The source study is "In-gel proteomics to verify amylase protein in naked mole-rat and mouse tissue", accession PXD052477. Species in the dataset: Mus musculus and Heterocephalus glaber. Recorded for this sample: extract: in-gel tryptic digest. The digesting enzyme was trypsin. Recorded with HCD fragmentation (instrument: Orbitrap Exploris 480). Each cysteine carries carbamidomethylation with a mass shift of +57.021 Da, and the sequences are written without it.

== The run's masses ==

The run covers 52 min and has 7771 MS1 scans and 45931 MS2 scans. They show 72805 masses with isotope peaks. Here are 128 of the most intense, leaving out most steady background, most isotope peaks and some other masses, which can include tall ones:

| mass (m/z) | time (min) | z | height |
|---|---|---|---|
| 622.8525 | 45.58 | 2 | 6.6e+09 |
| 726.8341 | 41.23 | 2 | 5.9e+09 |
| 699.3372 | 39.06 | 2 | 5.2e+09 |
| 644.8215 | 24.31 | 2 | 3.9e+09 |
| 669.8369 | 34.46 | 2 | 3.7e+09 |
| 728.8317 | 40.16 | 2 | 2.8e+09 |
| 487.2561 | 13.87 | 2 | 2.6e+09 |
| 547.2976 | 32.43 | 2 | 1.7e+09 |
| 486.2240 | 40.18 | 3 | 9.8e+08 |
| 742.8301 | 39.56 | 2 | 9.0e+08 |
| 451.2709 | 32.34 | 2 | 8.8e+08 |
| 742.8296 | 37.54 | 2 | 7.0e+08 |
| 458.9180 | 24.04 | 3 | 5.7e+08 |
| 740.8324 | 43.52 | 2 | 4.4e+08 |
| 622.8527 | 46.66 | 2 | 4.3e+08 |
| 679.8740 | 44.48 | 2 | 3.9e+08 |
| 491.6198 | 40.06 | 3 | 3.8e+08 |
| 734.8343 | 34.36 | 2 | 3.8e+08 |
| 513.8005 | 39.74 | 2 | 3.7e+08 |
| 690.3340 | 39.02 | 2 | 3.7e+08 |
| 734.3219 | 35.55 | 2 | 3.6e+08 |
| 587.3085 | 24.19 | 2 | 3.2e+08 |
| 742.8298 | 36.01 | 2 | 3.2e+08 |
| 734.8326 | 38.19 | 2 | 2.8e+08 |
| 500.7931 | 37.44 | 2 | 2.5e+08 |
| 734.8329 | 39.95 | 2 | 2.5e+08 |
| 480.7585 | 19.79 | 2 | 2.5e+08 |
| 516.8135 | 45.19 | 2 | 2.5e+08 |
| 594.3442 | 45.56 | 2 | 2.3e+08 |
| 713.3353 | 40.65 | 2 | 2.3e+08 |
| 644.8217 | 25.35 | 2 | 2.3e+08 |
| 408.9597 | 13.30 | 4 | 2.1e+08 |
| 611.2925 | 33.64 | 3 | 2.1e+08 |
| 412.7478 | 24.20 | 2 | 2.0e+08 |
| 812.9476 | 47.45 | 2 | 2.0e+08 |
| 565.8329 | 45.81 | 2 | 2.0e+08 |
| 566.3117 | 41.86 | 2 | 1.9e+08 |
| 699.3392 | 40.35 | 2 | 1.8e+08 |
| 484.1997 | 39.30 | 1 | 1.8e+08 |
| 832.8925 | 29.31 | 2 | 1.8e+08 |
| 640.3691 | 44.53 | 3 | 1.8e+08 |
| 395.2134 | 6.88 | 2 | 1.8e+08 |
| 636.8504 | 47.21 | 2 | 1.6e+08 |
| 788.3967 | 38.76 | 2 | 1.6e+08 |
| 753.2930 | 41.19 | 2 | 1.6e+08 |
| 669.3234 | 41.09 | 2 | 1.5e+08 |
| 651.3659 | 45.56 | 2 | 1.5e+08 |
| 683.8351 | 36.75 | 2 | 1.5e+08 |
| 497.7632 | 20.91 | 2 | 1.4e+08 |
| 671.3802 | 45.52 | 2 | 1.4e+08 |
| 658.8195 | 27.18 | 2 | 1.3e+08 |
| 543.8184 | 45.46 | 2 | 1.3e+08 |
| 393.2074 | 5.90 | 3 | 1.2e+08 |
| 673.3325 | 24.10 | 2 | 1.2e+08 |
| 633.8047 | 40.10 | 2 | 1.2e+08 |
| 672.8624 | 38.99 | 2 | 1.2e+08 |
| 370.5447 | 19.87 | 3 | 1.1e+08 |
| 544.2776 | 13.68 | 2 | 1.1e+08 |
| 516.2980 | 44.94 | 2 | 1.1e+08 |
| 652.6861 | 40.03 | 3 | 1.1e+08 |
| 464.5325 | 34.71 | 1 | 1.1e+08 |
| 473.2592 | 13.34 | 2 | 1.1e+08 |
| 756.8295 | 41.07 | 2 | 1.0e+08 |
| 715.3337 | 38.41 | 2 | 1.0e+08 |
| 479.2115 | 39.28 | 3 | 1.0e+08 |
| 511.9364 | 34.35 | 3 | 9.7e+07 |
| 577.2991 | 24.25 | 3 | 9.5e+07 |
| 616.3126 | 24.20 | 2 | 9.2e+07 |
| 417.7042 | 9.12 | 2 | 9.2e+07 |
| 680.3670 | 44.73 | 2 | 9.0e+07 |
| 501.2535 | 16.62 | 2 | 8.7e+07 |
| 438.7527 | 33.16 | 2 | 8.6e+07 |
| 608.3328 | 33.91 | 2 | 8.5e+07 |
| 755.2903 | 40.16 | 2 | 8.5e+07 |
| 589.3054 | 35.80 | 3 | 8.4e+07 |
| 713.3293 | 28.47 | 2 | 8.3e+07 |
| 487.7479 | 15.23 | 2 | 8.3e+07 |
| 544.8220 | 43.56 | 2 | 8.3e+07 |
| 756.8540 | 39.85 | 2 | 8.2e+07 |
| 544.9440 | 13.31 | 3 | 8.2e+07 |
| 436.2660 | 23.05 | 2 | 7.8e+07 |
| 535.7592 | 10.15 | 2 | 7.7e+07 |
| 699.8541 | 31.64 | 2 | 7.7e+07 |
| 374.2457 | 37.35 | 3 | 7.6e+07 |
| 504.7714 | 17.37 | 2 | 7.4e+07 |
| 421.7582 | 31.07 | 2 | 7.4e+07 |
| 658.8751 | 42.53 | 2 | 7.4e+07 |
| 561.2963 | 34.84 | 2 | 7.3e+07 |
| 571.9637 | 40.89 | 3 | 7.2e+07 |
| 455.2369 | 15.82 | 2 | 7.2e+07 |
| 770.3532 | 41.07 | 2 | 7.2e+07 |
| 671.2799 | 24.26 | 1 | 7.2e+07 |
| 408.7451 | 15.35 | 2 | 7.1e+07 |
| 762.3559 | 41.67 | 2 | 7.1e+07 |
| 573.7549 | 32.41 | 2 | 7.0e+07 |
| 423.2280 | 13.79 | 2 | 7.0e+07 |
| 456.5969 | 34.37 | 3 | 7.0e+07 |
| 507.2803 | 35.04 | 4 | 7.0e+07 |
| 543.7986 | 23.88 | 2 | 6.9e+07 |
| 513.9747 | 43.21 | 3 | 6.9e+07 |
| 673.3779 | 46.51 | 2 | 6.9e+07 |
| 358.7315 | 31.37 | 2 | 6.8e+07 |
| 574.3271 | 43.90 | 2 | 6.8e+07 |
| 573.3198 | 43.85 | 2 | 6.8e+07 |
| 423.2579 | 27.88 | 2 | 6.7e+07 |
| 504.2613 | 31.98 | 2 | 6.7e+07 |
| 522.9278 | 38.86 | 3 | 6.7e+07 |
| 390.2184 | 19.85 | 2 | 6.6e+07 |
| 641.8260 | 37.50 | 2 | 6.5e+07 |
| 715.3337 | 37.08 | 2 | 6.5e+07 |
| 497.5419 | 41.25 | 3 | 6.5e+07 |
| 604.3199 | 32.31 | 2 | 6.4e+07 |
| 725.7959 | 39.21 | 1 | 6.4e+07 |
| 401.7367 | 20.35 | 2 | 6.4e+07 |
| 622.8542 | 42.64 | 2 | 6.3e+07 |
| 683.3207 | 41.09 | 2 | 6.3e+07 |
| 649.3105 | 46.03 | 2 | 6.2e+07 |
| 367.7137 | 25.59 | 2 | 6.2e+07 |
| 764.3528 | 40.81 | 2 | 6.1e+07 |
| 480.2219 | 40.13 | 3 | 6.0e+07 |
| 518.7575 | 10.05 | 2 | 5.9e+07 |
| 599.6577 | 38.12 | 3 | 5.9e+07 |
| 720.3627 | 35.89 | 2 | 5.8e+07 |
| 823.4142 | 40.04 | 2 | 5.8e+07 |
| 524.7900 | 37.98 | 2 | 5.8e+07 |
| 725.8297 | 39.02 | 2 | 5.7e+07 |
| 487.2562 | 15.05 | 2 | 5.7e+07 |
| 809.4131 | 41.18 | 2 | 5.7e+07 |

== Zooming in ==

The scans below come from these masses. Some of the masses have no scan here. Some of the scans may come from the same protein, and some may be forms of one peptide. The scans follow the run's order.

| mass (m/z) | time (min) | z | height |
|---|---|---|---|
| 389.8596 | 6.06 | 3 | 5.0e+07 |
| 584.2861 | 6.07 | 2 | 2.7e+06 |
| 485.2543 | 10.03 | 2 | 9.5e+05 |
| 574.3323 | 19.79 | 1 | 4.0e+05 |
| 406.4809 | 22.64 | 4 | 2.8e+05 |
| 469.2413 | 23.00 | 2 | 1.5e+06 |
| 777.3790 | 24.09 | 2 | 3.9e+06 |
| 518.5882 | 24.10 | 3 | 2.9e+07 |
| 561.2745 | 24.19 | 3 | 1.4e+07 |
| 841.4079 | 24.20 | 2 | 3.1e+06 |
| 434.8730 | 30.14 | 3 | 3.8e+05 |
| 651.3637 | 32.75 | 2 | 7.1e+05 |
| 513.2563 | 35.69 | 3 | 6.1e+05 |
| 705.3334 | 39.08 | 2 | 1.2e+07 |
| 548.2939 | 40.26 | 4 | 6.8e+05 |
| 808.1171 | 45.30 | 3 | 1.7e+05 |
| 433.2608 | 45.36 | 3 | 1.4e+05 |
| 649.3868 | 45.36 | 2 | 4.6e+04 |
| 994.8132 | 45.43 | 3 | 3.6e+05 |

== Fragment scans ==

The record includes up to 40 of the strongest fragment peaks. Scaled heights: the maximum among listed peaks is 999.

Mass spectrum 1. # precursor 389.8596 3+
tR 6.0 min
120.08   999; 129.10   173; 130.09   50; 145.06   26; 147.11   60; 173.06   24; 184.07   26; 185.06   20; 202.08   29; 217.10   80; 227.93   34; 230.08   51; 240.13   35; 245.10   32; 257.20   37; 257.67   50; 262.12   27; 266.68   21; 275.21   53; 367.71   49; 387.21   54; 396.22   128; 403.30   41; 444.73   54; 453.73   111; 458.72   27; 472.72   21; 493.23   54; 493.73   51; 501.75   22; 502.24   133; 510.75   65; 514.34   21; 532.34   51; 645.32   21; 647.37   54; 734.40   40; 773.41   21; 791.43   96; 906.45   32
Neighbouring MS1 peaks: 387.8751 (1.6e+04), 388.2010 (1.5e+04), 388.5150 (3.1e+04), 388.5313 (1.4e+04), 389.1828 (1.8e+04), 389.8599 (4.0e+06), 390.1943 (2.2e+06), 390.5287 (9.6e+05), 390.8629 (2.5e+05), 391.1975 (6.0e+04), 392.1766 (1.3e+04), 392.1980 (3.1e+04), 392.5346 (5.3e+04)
Top candidate: FNDGSDEKKK, probability 0.99
Ion assignments:
120.08   999 "F immonium"; 129.10   173 "y1-H2O+"; 130.09   50 "y1-NH3+"; 145.06   26 "internal GS"; 147.11   60 "y1+"; 173.06   24 "internal DG"; 184.07   26 "?"; 185.06   20 "?"; 202.08   29 "internal ND-CO"; 217.10   80 "?"; 227.93   34 "?"; 230.08   51 "internal ND"; 240.13   35 "?"; 245.10   32 "b2-NH3+"; 257.20   37 "y2-H2O+"; 257.67   50 "y4-H2O++"; 262.12   27 "b2+"; 266.68   21 "y4++"; 275.21   53 "y2+"; 367.71   49 "y6++"; 387.21   54 "y7-H2O++"; 396.22   128 "y7++"; 403.30   41 "y3+"; 444.73   54 "y8-H2O++"; 453.73   111 "y8++"; 458.72   27 "?"; 472.72   21 "?"; 493.23   54 "?"; 493.73   51 "?"; 501.75   22 "y9-H2O++"; 502.24   133 "y9-NH3++"; 510.75   65 "y9++"; 514.34   21 "y4-H2O+"; 532.34   51 "y4+"; 645.32   21 "?"; 647.37   54 "y5+"; 734.40   40 "y6+"; 773.41   21 "y7-H2O+"; 791.43   96 "y7+"; 906.45   32 "y8+"

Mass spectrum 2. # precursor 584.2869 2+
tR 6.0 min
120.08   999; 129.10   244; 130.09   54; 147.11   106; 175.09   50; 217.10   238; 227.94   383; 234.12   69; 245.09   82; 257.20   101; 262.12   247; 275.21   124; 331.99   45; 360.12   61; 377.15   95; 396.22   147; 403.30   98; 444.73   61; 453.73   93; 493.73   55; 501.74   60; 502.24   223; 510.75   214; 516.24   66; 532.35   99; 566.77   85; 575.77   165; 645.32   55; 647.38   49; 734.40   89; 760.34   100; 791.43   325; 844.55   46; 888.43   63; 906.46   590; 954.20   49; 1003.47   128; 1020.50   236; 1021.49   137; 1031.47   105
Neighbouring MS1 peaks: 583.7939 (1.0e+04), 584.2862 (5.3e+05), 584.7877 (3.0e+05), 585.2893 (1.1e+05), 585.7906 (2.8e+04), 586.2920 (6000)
The same neutral mass as scan 1, in a different charge state and at about the same time. The peaks in common include that scan's y4+, y5+, y6+, y7+, y7++, y8+, y8++ and y9++.
Top candidate: FNDGSDEKKK, probability 0.99
Ion assignments:
120.08   999 "F immonium"; 129.10   244 "y1-H2O+"; 130.09   54 "y1-NH3+"; 147.11   106 "y1+"; 175.09   50 "?"; 217.10   238 "?"; 227.94   383 "?"; 234.12   69 "a2+"; 245.09   82 "b2-NH3+"; 257.20   101 "y2-H2O+"; 262.12   247 "b2+"; 275.21   124 "y2+"; 331.99   45 "?"; 360.12   61 "b3-NH3+"; 377.15   95 "b3+"; 396.22   147 "y7++"; 403.30   98 "y3+"; 444.73   61 "y8-H2O++"; 453.73   93 "y8++"; 493.73   55 "?"; 501.74   60 "y9-H2O++"; 502.24   223 "y9-NH3++"; 510.75   214 "y9++"; 516.24   66 "?"; 532.35   99 "y4+"; 566.77   85 "?"; 575.77   165 "precursor-NH3++"; 645.32   55 "?"; 647.38   49 "y5+"; 734.40   89 "y6+"; 760.34   100 "?"; 791.43   325 "y7+"; 844.55   46 "?"; 888.43   63 "?"; 906.46   590 "y8+"; 954.20   49 "?"; 1003.47   128 "?"; 1020.50   236 "y9+"; 1021.49   137 "?"; 1031.47   105 "?"

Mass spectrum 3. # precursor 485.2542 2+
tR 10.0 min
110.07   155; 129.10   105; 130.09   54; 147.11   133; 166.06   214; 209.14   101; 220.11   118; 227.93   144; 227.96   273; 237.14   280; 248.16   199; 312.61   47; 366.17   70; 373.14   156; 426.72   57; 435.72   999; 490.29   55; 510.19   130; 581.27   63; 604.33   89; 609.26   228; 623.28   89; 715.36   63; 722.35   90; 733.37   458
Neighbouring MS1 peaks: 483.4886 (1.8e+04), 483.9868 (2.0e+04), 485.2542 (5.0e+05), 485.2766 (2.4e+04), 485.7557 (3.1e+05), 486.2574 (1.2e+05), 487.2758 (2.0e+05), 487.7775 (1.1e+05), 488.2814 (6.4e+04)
Top candidate: VHENEITK, probability 0.99
Ion assignments:
110.07   155 "H immonium"; 129.10   105 "y1-H2O+"; 130.09   54 "y1-NH3+"; 147.11   133 "y1+"; 166.06   214 "?"; 209.14   101 "a2+"; 220.11   118 "?"; 227.93   144 "?"; 227.96   273 "?"; 237.14   280 "b2+"; 248.16   199 "y2+"; 312.61   47 "?"; 366.17   70 "b3+"; 373.14   156 "internal ENE"; 426.72   57 "y7-H2O++"; 435.72   999 "y7++"; 490.29   55 "y4+"; 510.19   130 "internal HENE"; 581.27   63 "a5+"; 604.33   89 "y5+"; 609.26   228 "b5+"; 623.28   89 "?"; 715.36   63 "y6-H2O+"; 722.35   90 "b6+"; 733.37   458 "y6+"

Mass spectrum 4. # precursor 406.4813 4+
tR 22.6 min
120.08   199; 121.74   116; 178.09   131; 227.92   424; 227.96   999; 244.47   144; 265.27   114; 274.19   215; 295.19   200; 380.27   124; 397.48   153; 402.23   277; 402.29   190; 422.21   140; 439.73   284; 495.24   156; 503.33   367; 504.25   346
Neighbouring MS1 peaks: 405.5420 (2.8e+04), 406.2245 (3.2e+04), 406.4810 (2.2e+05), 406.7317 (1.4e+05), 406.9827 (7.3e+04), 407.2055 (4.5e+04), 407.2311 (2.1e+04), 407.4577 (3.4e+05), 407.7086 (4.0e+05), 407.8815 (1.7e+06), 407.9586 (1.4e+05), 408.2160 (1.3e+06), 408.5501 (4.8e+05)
Top candidate: ELRVHENEITKVR, probability 0.90
Ion assignments:
120.08   199 "?"; 121.74   116 "?"; 178.09   131 "?"; 227.92   424 "?"; 227.96   999 "?"; 244.47   144 "?"; 265.27   114 "?"; 274.19   215 "y2+"; 295.19   200 "?"; 380.27   124 "?"; 397.48   153 "?"; 402.23   277 "precursor-NH3++++"; 402.29   190 "y3+"; 422.21   140 "?"; 439.73   284 "b7++"; 495.24   156 "b8-H2O++"; 503.33   367 "y4+"; 504.25   346 "b8++"

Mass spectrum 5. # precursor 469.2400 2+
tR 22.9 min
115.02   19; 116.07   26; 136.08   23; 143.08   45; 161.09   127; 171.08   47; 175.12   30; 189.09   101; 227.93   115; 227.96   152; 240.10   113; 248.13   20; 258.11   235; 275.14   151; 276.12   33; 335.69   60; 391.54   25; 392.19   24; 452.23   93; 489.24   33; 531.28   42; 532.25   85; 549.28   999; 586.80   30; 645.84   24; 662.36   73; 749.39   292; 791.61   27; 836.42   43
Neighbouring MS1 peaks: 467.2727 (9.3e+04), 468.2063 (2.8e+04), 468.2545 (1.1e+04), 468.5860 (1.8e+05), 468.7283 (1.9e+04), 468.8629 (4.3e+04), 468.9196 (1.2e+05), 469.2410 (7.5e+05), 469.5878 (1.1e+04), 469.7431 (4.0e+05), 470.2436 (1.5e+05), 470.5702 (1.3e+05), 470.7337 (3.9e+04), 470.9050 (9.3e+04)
Top candidate: TSSLPGYGR, probability 0.99
Ion assignments:
115.02   19 "?"; 116.07   26 "?"; 136.08   23 "Y immonium"; 143.08   45 "?"; 161.09   127 "a2+"; 171.08   47 "b2-H2O+"; 175.12   30 "y1+"; 189.09   101 "b2+"; 227.93   115 "?"; 227.96   152 "?"; 240.10   113 "?"; 248.13   20 "a3+"; 258.11   235 "b3-H2O+"; 275.14   151 "y5++"; 276.12   33 "b3+"; 335.69   60 "?"; 391.54   25 "?"; 392.19   24 "?"; 452.23   93 "y4+"; 489.24   33 "?"; 531.28   42 "?"; 532.25   85 "y5-NH3+"; 549.28   999 "y5+"; 586.80   30 "?"; 645.84   24 "?"; 662.36   73 "y6+"; 749.39   292 "y7+"; 791.61   27 "?"; 836.42   43 "y8+"

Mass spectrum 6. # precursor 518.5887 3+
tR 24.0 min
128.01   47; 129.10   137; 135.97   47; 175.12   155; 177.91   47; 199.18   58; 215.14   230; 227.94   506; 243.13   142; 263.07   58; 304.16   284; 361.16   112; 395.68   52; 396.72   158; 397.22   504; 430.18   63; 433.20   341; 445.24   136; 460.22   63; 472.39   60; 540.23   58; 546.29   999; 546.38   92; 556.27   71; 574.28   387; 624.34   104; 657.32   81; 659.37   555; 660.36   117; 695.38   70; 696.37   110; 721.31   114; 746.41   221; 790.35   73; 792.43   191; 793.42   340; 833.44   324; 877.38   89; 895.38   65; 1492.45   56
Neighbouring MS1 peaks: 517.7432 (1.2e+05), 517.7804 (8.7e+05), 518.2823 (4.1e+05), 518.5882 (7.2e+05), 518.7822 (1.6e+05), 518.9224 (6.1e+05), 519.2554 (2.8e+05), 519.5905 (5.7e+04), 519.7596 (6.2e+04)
Top candidate: KSGTAEM[+15.9949]SSILEER, probability 0.99
Ion assignments:
128.01   47 "?"; 129.10   137 "?"; 135.97   47 "?"; 175.12   155 "y1+"; 177.91   47 "?"; 199.18   58 "?"; 215.14   230 "internal LE-CO"; 227.94   506 "?"; 243.13   142 "internal LE"; 263.07   58 "?"; 304.16   284 "y2+"; 361.16   112 "b7++"; 395.68   52 "b8-H2O++"; 396.72   158 "?"; 397.22   504 "?"; 430.18   63 "?"; 433.20   341 "y3+"; 445.24   136 "b5+"; 460.22   63 "?"; 472.39   60 "?"; 540.23   58 "?"; 546.29   999 "y4+"; 546.38   92 "?"; 556.27   71 "b6-H2O+"; 574.28   387 "b6+"; 624.34   104 "?"; 657.32   81 "b7-CH4SO+"; 659.37   555 "y5+"; 660.36   117 "?"; 695.38   70 "?"; 696.37   110 "?"; 721.31   114 "b7+"; 746.41   221 "y6+"; 790.35   73 "b8-H2O+"; 792.43   191 "?"; 793.42   340 "?"; 833.44   324 "y7+"; 877.38   89 "b9-H2O+"; 895.38   65 "b9+"; 1492.45   56 "?"

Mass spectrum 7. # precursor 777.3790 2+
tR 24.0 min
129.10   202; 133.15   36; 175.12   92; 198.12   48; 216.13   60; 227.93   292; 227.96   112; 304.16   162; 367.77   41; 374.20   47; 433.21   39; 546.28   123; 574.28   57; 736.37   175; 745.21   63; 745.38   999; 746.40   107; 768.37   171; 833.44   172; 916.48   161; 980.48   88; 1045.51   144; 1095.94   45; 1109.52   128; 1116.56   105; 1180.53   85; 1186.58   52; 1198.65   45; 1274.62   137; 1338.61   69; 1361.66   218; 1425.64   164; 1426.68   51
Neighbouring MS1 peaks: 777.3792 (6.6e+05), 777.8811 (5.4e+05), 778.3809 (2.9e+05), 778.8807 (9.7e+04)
Same neutral mass as scan 6, in a different charge state and at about the same time. The peaks in common include scan 6's b6+, y1+, y2+, y3+, y4+, y6+ and y7+.
Top candidate: KSGTAEM[+15.9949]SSILEER, probability 0.99
Ion assignments:
129.10   202 "?"; 133.15   36 "?"; 175.12   92 "y1+"; 198.12   48 "b2-H2O+"; 216.13   60 "b2+"; 227.93   292 "?"; 227.96   112 "?"; 304.16   162 "y2+"; 367.77   41 "?"; 374.20   47 "b4+"; 433.21   39 "y3+"; 546.28   123 "y4+"; 574.28   57 "b6+"; 736.37   175 "?"; 745.21   63 "?"; 745.38   999 "precursor-CH4SO++"; 746.40   107 "y6+"; 768.37   171 "precursor-H2O++"; 833.44   172 "y7+"; 916.48   161 "?"; 980.48   88 "y8+"; 1045.51   144 "y9-CH4SO+"; 1095.94   45 "?"; 1109.52   128 "y9+"; 1116.56   105 "?"; 1180.53   85 "y10+"; 1186.58   52 "?"; 1198.65   45 "?"; 1274.62   137 "y12-CH4SO+"; 1338.61   69 "y12+"; 1361.66   218 "y13-CH4SO+"; 1425.64   164 "y13+"; 1426.68   51 "?"

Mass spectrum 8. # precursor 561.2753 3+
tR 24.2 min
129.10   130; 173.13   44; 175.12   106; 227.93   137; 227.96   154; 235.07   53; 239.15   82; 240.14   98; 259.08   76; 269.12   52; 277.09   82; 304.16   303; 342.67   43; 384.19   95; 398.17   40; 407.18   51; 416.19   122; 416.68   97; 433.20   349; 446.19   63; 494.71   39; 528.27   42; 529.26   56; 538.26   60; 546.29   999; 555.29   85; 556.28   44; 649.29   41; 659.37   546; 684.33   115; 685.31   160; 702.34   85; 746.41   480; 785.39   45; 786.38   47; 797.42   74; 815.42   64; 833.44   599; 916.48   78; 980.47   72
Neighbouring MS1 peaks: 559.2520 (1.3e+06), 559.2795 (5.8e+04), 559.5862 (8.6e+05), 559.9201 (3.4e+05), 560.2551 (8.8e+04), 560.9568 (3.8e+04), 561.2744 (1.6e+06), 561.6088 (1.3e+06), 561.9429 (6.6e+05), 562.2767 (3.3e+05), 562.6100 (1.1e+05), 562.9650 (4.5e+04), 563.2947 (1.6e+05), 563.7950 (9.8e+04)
Compared with scan 6, this peptide measures about 128.06 Da heavier. The peaks in common include scan 6's y1+, y2+, y3+, y4+, y5+, y6+ and y7+. Moved by the same mass: scan 6's b6+ to 702.34 (b7+ here).
Top candidate: QKSGTAEM[+15.9949]SSILEER, probability 0.99
Ion assignments:
129.10   130 "?"; 173.13   44 "?"; 175.12   106 "y1+"; 227.93   137 "?"; 227.96   154 "?"; 235.07   53 "internal M[+15.9949]S"; 239.15   82 "b2-H2O+"; 240.14   98 "b2-NH3+"; 259.08   76 "internal EM[+15.9949]-H2O"; 269.12   52 "?"; 277.09   82 "internal EM[+15.9949]"; 304.16   303 "y2+"; 342.67   43 "b7-H2O++"; 384.19   95 "b4-NH3+"; 398.17   40 "?"; 407.18   51 "?"; 416.19   122 "b8-H2O++"; 416.68   97 "b8-NH3++"; 433.20   349 "y3+"; 446.19   63 "?"; 494.71   39 "?"; 528.27   42 "?"; 529.26   56 "y4-NH3+"; 538.26   60 "?"; 546.29   999 "y4+"; 555.29   85 "b6-H2O+"; 556.28   44 "b6-NH3+"; 649.29   41 "?"; 659.37   546 "y5+"; 684.33   115 "b7-H2O+"; 685.31   160 "b7-NH3+"; 702.34   85 "b7+"; 746.41   480 "y6+"; 785.39   45 "?"; 786.38   47 "?"; 797.42   74 "?"; 815.42   64 "y7-H2O+"; 833.44   599 "y7+"; 916.48   78 "y8-CH4SO+"; 980.47   72 "y8+"

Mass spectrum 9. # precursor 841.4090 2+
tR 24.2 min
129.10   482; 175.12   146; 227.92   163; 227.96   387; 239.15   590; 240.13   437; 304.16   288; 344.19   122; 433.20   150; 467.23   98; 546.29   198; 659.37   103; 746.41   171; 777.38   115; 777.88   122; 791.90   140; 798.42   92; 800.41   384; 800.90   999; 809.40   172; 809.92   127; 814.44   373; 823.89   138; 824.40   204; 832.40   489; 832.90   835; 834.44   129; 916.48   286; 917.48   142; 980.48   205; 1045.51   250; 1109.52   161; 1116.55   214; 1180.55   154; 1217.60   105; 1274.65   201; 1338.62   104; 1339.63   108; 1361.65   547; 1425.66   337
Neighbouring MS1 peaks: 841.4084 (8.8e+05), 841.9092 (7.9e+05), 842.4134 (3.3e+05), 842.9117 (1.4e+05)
Same neutral mass as scan 8, in a different charge state and at about the same time. The peaks in common include that scan's y1+, y2+, y3+, y4+, y5+, y6+ and y8+.
Top candidate: QKSGTAEM[+15.9949]SSILEER, probability 0.99
Ion assignments:
129.10   482 "?"; 175.12   146 "y1+"; 227.92   163 "?"; 227.96   387 "?"; 239.15   590 "b2-H2O+"; 240.13   437 "b2-NH3+"; 304.16   288 "y2+"; 344.19   122 "b3+"; 433.20   150 "y3+"; 467.23   98 "?"; 546.29   198 "y4+"; 659.37   103 "y5+"; 746.41   171 "y6+"; 777.38   115 "y14++"; 777.88   122 "y14++ M+1"; 791.90   140 "?"; 798.42   92 "?"; 800.41   384 "?"; 800.90   999 "?"; 809.40   172 "?"; 809.92   127 "?"; 814.44   373 "?"; 823.89   138 "?"; 824.40   204 "?"; 832.40   489 "precursor-H2O++"; 832.90   835 "precursor-NH3++"; 834.44   129 "?"; 916.48   286 "?"; 917.48   142 "?"; 980.48   205 "y8+"; 1045.51   250 "y9-CH4SO+"; 1109.52   161 "y9+"; 1116.55   214 "y10-CH4SO+"; 1180.55   154 "y10+"; 1217.60   105 "y11-CH4SO+"; 1274.65   201 "?"; 1338.62   104 "y12+"; 1339.63   108 "y12+ M+1"; 1361.65   547 "y13-CH4SO+"; 1425.66   337 "y13+"

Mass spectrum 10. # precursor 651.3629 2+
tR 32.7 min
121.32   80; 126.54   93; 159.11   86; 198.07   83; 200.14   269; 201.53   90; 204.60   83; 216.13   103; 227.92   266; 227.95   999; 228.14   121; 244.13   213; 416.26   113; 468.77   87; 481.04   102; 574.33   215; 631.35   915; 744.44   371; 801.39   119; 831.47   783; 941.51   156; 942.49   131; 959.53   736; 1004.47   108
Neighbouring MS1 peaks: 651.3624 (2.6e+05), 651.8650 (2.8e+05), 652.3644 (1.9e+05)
Top candidate: VGSVQSLGGTGALR, probability 0.99
Ion assignments:
121.32   80 "?"; 126.54   93 "?"; 159.11   86 "?"; 198.07   83 "?"; 200.14   269 "internal VQ-CO"; 201.53   90 "?"; 204.60   83 "?"; 216.13   103 "a3+"; 227.92   266 "?"; 227.95   999 "?"; 228.14   121 "internal VQ"; 244.13   213 "b3+"; 416.26   113 "y4+"; 468.77   87 "?"; 481.04   102 "?"; 574.33   215 "y6+"; 631.35   915 "y7+"; 744.44   371 "y8+"; 801.39   119 "?"; 831.47   783 "y9+"; 941.51   156 "y10-H2O+"; 942.49   131 "y10-NH3+"; 959.53   736 "y10+"; 1004.47   108 "?"

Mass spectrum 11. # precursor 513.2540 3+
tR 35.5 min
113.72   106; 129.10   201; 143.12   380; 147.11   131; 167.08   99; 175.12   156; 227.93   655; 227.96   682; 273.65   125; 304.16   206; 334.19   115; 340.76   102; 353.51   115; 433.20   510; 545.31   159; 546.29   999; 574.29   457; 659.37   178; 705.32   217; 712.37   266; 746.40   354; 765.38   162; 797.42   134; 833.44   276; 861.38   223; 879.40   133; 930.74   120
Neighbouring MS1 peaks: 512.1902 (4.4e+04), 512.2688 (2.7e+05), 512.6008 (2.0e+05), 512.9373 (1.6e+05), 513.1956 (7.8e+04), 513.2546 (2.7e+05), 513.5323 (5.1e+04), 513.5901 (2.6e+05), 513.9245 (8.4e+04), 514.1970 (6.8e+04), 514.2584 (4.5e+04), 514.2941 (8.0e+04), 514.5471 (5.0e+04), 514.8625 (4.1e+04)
Relative to scan 7, this peptide measures about 16.00 Da lighter. Shared peaks include scan 7's b6+, y1+, y2+, y3+, y4+, y6+ and y7+.
Top candidate: KSGTAEMSSILEER, probability 0.90
Ion assignments:
113.72   106 "?"; 129.10   201 "?"; 143.12   380 "?"; 147.11   131 "?"; 167.08   99 "?"; 175.12   156 "y1+"; 227.93   655 "?"; 227.96   682 "?"; 273.65   125 "y4++"; 304.16   206 "y2+"; 334.19   115 "?"; 340.76   102 "?"; 353.51   115 "?"; 433.20   510 "y3+"; 545.31   159 "?"; 546.29   999 "y4+"; 574.29   457 "b6+"; 659.37   178 "y5+"; 705.32   217 "b7+"; 712.37   266 "?"; 746.40   354 "y6+"; 765.38   162 "?"; 797.42   134 "?"; 833.44   276 "y7+"; 861.38   223 "b9-H2O+"; 879.40   133 "b9+"; 930.74   120 "?"

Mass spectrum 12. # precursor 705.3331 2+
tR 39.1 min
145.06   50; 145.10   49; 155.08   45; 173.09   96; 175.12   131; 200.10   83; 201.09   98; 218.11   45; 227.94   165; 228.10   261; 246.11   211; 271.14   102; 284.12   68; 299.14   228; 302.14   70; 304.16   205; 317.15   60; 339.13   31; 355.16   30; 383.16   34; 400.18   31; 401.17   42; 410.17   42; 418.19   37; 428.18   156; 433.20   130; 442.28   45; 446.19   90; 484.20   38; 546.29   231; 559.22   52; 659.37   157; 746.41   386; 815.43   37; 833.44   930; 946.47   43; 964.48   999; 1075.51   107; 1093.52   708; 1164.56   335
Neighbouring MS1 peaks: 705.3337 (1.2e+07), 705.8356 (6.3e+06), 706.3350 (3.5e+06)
Compared with scan 11, the neutral mass is about 128.09 Da lighter. The peaks in common include that scan's y1+, y2+, y3+, y4+, y5+, y6+ and y7+. Shifted by that mass: scan 11's b6+ to 446.19 (b5+ here).
Top candidate: SGTAEMSSILEER, probability 0.99
Ion assignments:
145.06   50 "b2+"; 145.10   49 "internal TA-CO"; 155.08   45 "internal TA-H2O"; 173.09   96 "internal TA"; 175.12   131 "y1+"; 200.10   83 "?"; 201.09   98 "internal AE"; 218.11   45 "a3+"; 227.94   165 "?"; 228.10   261 "b3-H2O+"; 246.11   211 "b3+"; 271.14   102 "?"; 284.12   68 "internal TAE-H2O"; 299.14   228 "b4-H2O+"; 302.14   70 "internal TAE"; 304.16   205 "y2+"; 317.15   60 "b4+"; 339.13   31 "?"; 355.16   30 "?"; 383.16   34 "?"; 400.18   31 "?"; 401.17   42 "?"; 410.17   42 "?"; 418.19   37 "a5+"; 428.18   156 "b5-H2O+"; 433.20   130 "y3+"; 442.28   45 "?"; 446.19   90 "b5+"; 484.20   38 "?"; 546.29   231 "y4+"; 559.22   52 "b6-H2O+"; 659.37   157 "y5+"; 746.41   386 "y6+"; 815.43   37 "y7-H2O+"; 833.44   930 "y7+"; 946.47   43 "y8-H2O+"; 964.48   999 "y8+"; 1075.51   107 "y9-H2O+"; 1093.52   708 "y9+"; 1164.56   335 "y10+"

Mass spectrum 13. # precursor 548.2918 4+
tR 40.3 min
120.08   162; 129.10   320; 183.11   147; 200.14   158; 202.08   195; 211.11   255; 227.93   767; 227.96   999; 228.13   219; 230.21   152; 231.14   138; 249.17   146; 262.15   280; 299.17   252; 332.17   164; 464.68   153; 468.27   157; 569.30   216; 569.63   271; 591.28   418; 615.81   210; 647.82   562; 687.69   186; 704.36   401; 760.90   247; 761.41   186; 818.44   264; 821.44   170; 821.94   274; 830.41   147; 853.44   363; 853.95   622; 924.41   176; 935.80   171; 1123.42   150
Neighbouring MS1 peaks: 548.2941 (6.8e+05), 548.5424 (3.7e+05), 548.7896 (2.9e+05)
Top candidate: LNSGLGQLILKEEM[+15.9949]EKESR, probability 0.90
Ion assignments:
120.08   162 "?"; 129.10   320 "?"; 183.11   147 "?"; 200.14   158 "a2+"; 202.08   195 "?"; 211.11   255 "b2-NH3+"; 227.93   767 "?"; 227.96   999 "?"; 228.13   219 "b2+"; 230.21   152 "?"; 231.14   138 "?"; 249.17   146 "?"; 262.15   280 "y2+"; 299.17   252 "internal LGQ"; 332.17   164 "?"; 464.68   153 "?"; 468.27   157 "?"; 569.30   216 "y14+++"; 569.63   271 "y14+++ M+1"; 591.28   418 "y9++"; 615.81   210 "?"; 647.82   562 "y10++"; 687.69   186 "?"; 704.36   401 "y11++"; 760.90   247 "y12++"; 761.41   186 "?"; 818.44   264 "?"; 821.44   170 "y14-CH4SO++"; 821.94   274 "y14-CH4SO++ M+1"; 830.41   147 "?"; 853.44   363 "y14++"; 853.95   622 "y14++ M+1"; 924.41   176 "y7+"; 935.80   171 "?"; 1123.42   150 "?"

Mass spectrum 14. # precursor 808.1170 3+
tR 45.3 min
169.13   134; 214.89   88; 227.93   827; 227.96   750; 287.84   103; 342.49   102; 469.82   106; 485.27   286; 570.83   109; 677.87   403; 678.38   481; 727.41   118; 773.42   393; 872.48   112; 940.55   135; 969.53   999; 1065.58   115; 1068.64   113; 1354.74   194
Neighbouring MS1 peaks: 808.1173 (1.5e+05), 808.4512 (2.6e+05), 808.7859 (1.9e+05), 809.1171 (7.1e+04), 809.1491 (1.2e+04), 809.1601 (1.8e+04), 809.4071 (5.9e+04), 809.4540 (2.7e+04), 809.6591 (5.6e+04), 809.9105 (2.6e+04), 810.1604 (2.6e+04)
Top candidate: EGDIVKRTGAIVDVPVGEELLGR, probability 0.60
Ion assignments:
169.13   134 "?"; 214.89   88 "?"; 227.93   827 "?"; 227.96   750 "?"; 287.84   103 "?"; 342.49   102 "?"; 469.82   106 "?"; 485.27   286 "y9++"; 570.83   109 "b11++"; 677.87   403 "b13++"; 678.38   481 "b13++ M+1"; 727.41   118 "b14++"; 773.42   393 "y7+"; 872.48   112 "y8+"; 940.55   135 "?"; 969.53   999 "y9+"; 1065.58   115 "?"; 1068.64   113 "?"; 1354.74   194 "b13+"

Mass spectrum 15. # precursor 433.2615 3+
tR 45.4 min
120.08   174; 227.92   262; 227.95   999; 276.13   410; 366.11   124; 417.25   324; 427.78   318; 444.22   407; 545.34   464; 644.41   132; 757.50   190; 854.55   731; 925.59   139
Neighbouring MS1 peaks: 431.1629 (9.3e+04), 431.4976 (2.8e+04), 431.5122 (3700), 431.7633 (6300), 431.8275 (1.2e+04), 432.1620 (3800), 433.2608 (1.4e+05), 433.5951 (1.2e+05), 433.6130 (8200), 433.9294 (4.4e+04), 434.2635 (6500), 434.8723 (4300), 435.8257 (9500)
Top candidate: PGAFAPLVKLER, probability 0.99
Ion assignments:
120.08   174 "F immonium"; 227.92   262 "?"; 227.95   999 "?"; 276.13   410 "internal GAF"; 366.11   124 "?"; 417.25   324 "y3+"; 427.78   318 "y7++"; 444.22   407 "b5+"; 545.34   464 "y4+"; 644.41   132 "y5+"; 757.50   190 "y6+"; 854.55   731 "y7+"; 925.59   139 "y8+"

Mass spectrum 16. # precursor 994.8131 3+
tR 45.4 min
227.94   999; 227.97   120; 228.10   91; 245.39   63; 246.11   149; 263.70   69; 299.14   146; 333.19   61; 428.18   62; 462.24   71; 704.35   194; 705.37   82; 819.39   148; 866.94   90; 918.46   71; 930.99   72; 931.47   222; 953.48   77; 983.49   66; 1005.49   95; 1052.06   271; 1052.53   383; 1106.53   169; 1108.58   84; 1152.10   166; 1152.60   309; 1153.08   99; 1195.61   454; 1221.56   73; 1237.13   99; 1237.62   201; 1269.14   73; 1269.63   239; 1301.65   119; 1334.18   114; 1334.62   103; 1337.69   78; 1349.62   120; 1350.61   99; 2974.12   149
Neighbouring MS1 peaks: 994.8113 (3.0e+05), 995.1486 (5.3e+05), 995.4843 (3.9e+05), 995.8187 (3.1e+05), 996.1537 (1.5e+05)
Top candidate: SGTAEM[+15.9949]SSILEERILGADTSVDLEETGR, probability 0.99
Ion assignments:
227.94   999 "?"; 227.97   120 "?"; 228.10   91 "b3-H2O+"; 245.39   63 "?"; 246.11   149 "b3+"; 263.70   69 "?"; 299.14   146 "b4-H2O+"; 333.19   61 "y3+"; 428.18   62 "b5-H2O+"; 462.24   71 "y4+"; 704.35   194 "y6+"; 705.37   82 "?"; 819.39   148 "y7+"; 866.94   90 "?"; 918.46   71 "y8+"; 930.99   72 "?"; 931.47   222 "?"; 953.48   77 "?"; 983.49   66 "?"; 1005.49   95 "y9+"; 1052.06   271 "?"; 1052.53   383 "?"; 1106.53   169 "y10+"; 1108.58   84 "y20++"; 1152.10   166 "y21++"; 1152.60   309 "y21++ M+1"; 1153.08   99 "?"; 1195.61   454 "y22++"; 1221.56   73 "y11+"; 1237.13   99 "y23-CH4SO++"; 1237.62   201 "y23-CH4SO++ M+1"; 1269.14   73 "y23++"; 1269.63   239 "?"; 1301.65   119 "?"; 1334.18   114 "?"; 1334.62   103 "?"; 1337.69   78 "?"; 1349.62   120 "y13+"; 1350.61   99 "?"; 2974.12   149 "?"

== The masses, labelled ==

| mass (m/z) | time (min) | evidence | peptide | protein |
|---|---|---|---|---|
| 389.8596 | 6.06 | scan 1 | FNDGSDEKKK | Atp5a1 |
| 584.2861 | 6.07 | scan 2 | FNDGSDEKKK | Atp5a1 |
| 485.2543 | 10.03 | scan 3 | VHENEITK | DCN |
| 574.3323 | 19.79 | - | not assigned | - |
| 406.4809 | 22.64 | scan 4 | ELRVHENEITKVR | DCN |
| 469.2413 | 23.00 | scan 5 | TSSLPGYGR | Actin-binding LIM protein 1 (G5BKA9) |
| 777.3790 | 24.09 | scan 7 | KSGTAEM[+15.9949]SSILEER | Atp5a1 |
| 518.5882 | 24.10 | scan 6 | KSGTAEM[+15.9949]SSILEER | Atp5a1 |
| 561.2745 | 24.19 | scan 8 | QKSGTAEM[+15.9949]SSILEER | Atp5a1 |
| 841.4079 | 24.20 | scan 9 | QKSGTAEM[+15.9949]SSILEER | Atp5a1 |
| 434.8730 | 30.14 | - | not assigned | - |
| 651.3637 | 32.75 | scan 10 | VGSVQSLGGTGALR | GOT1 |
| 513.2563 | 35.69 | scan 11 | KSGTAEMSSILEER | Atp5a1 |
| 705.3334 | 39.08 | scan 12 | SGTAEMSSILEER | Atp5a1 |
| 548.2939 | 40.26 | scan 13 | LNSGLGQLILKEEM[+15.9949]EKESR | Actin-binding LIM protein 1 (G5BKA9) |
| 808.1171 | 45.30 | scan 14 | EGDIVKRTGAIVDVPVGEELLGR (uncertain) | Atp5a1, if the peptide is right |
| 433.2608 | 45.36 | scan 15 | PGAFAPLVKLER | DCN |
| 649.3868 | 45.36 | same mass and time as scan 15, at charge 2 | PGAFAPLVKLER | DCN |
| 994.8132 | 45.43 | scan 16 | SGTAEM[+15.9949]SSILEERILGADTSVDLEETGR | Atp5a1 |

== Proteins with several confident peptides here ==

- Scans 1, 2, 6, 7, 8, 9, 11, 12 and 16: 5 peptides of ATP synthase subunit alpha (Atp5a1, G5BL81, Heterocephalus glaber). These scans cover residues 44-73 and 232-241 of its 553 residues. Scan 14 may belong here too.
- Scans 3, 4 and 15: 3 peptides of Decorin (DCN, A0A0P6JDT9, Heterocephalus glaber). These scans cover residues 127-138 and 159-171 of its 364 residues.
- Scans 5 and 13: 2 peptides of Actin-binding LIM protein 1 (GW7_14653, G5BKA9, Heterocephalus glaber). These scans cover residues 673-691 and 716-724 of its 849 residues.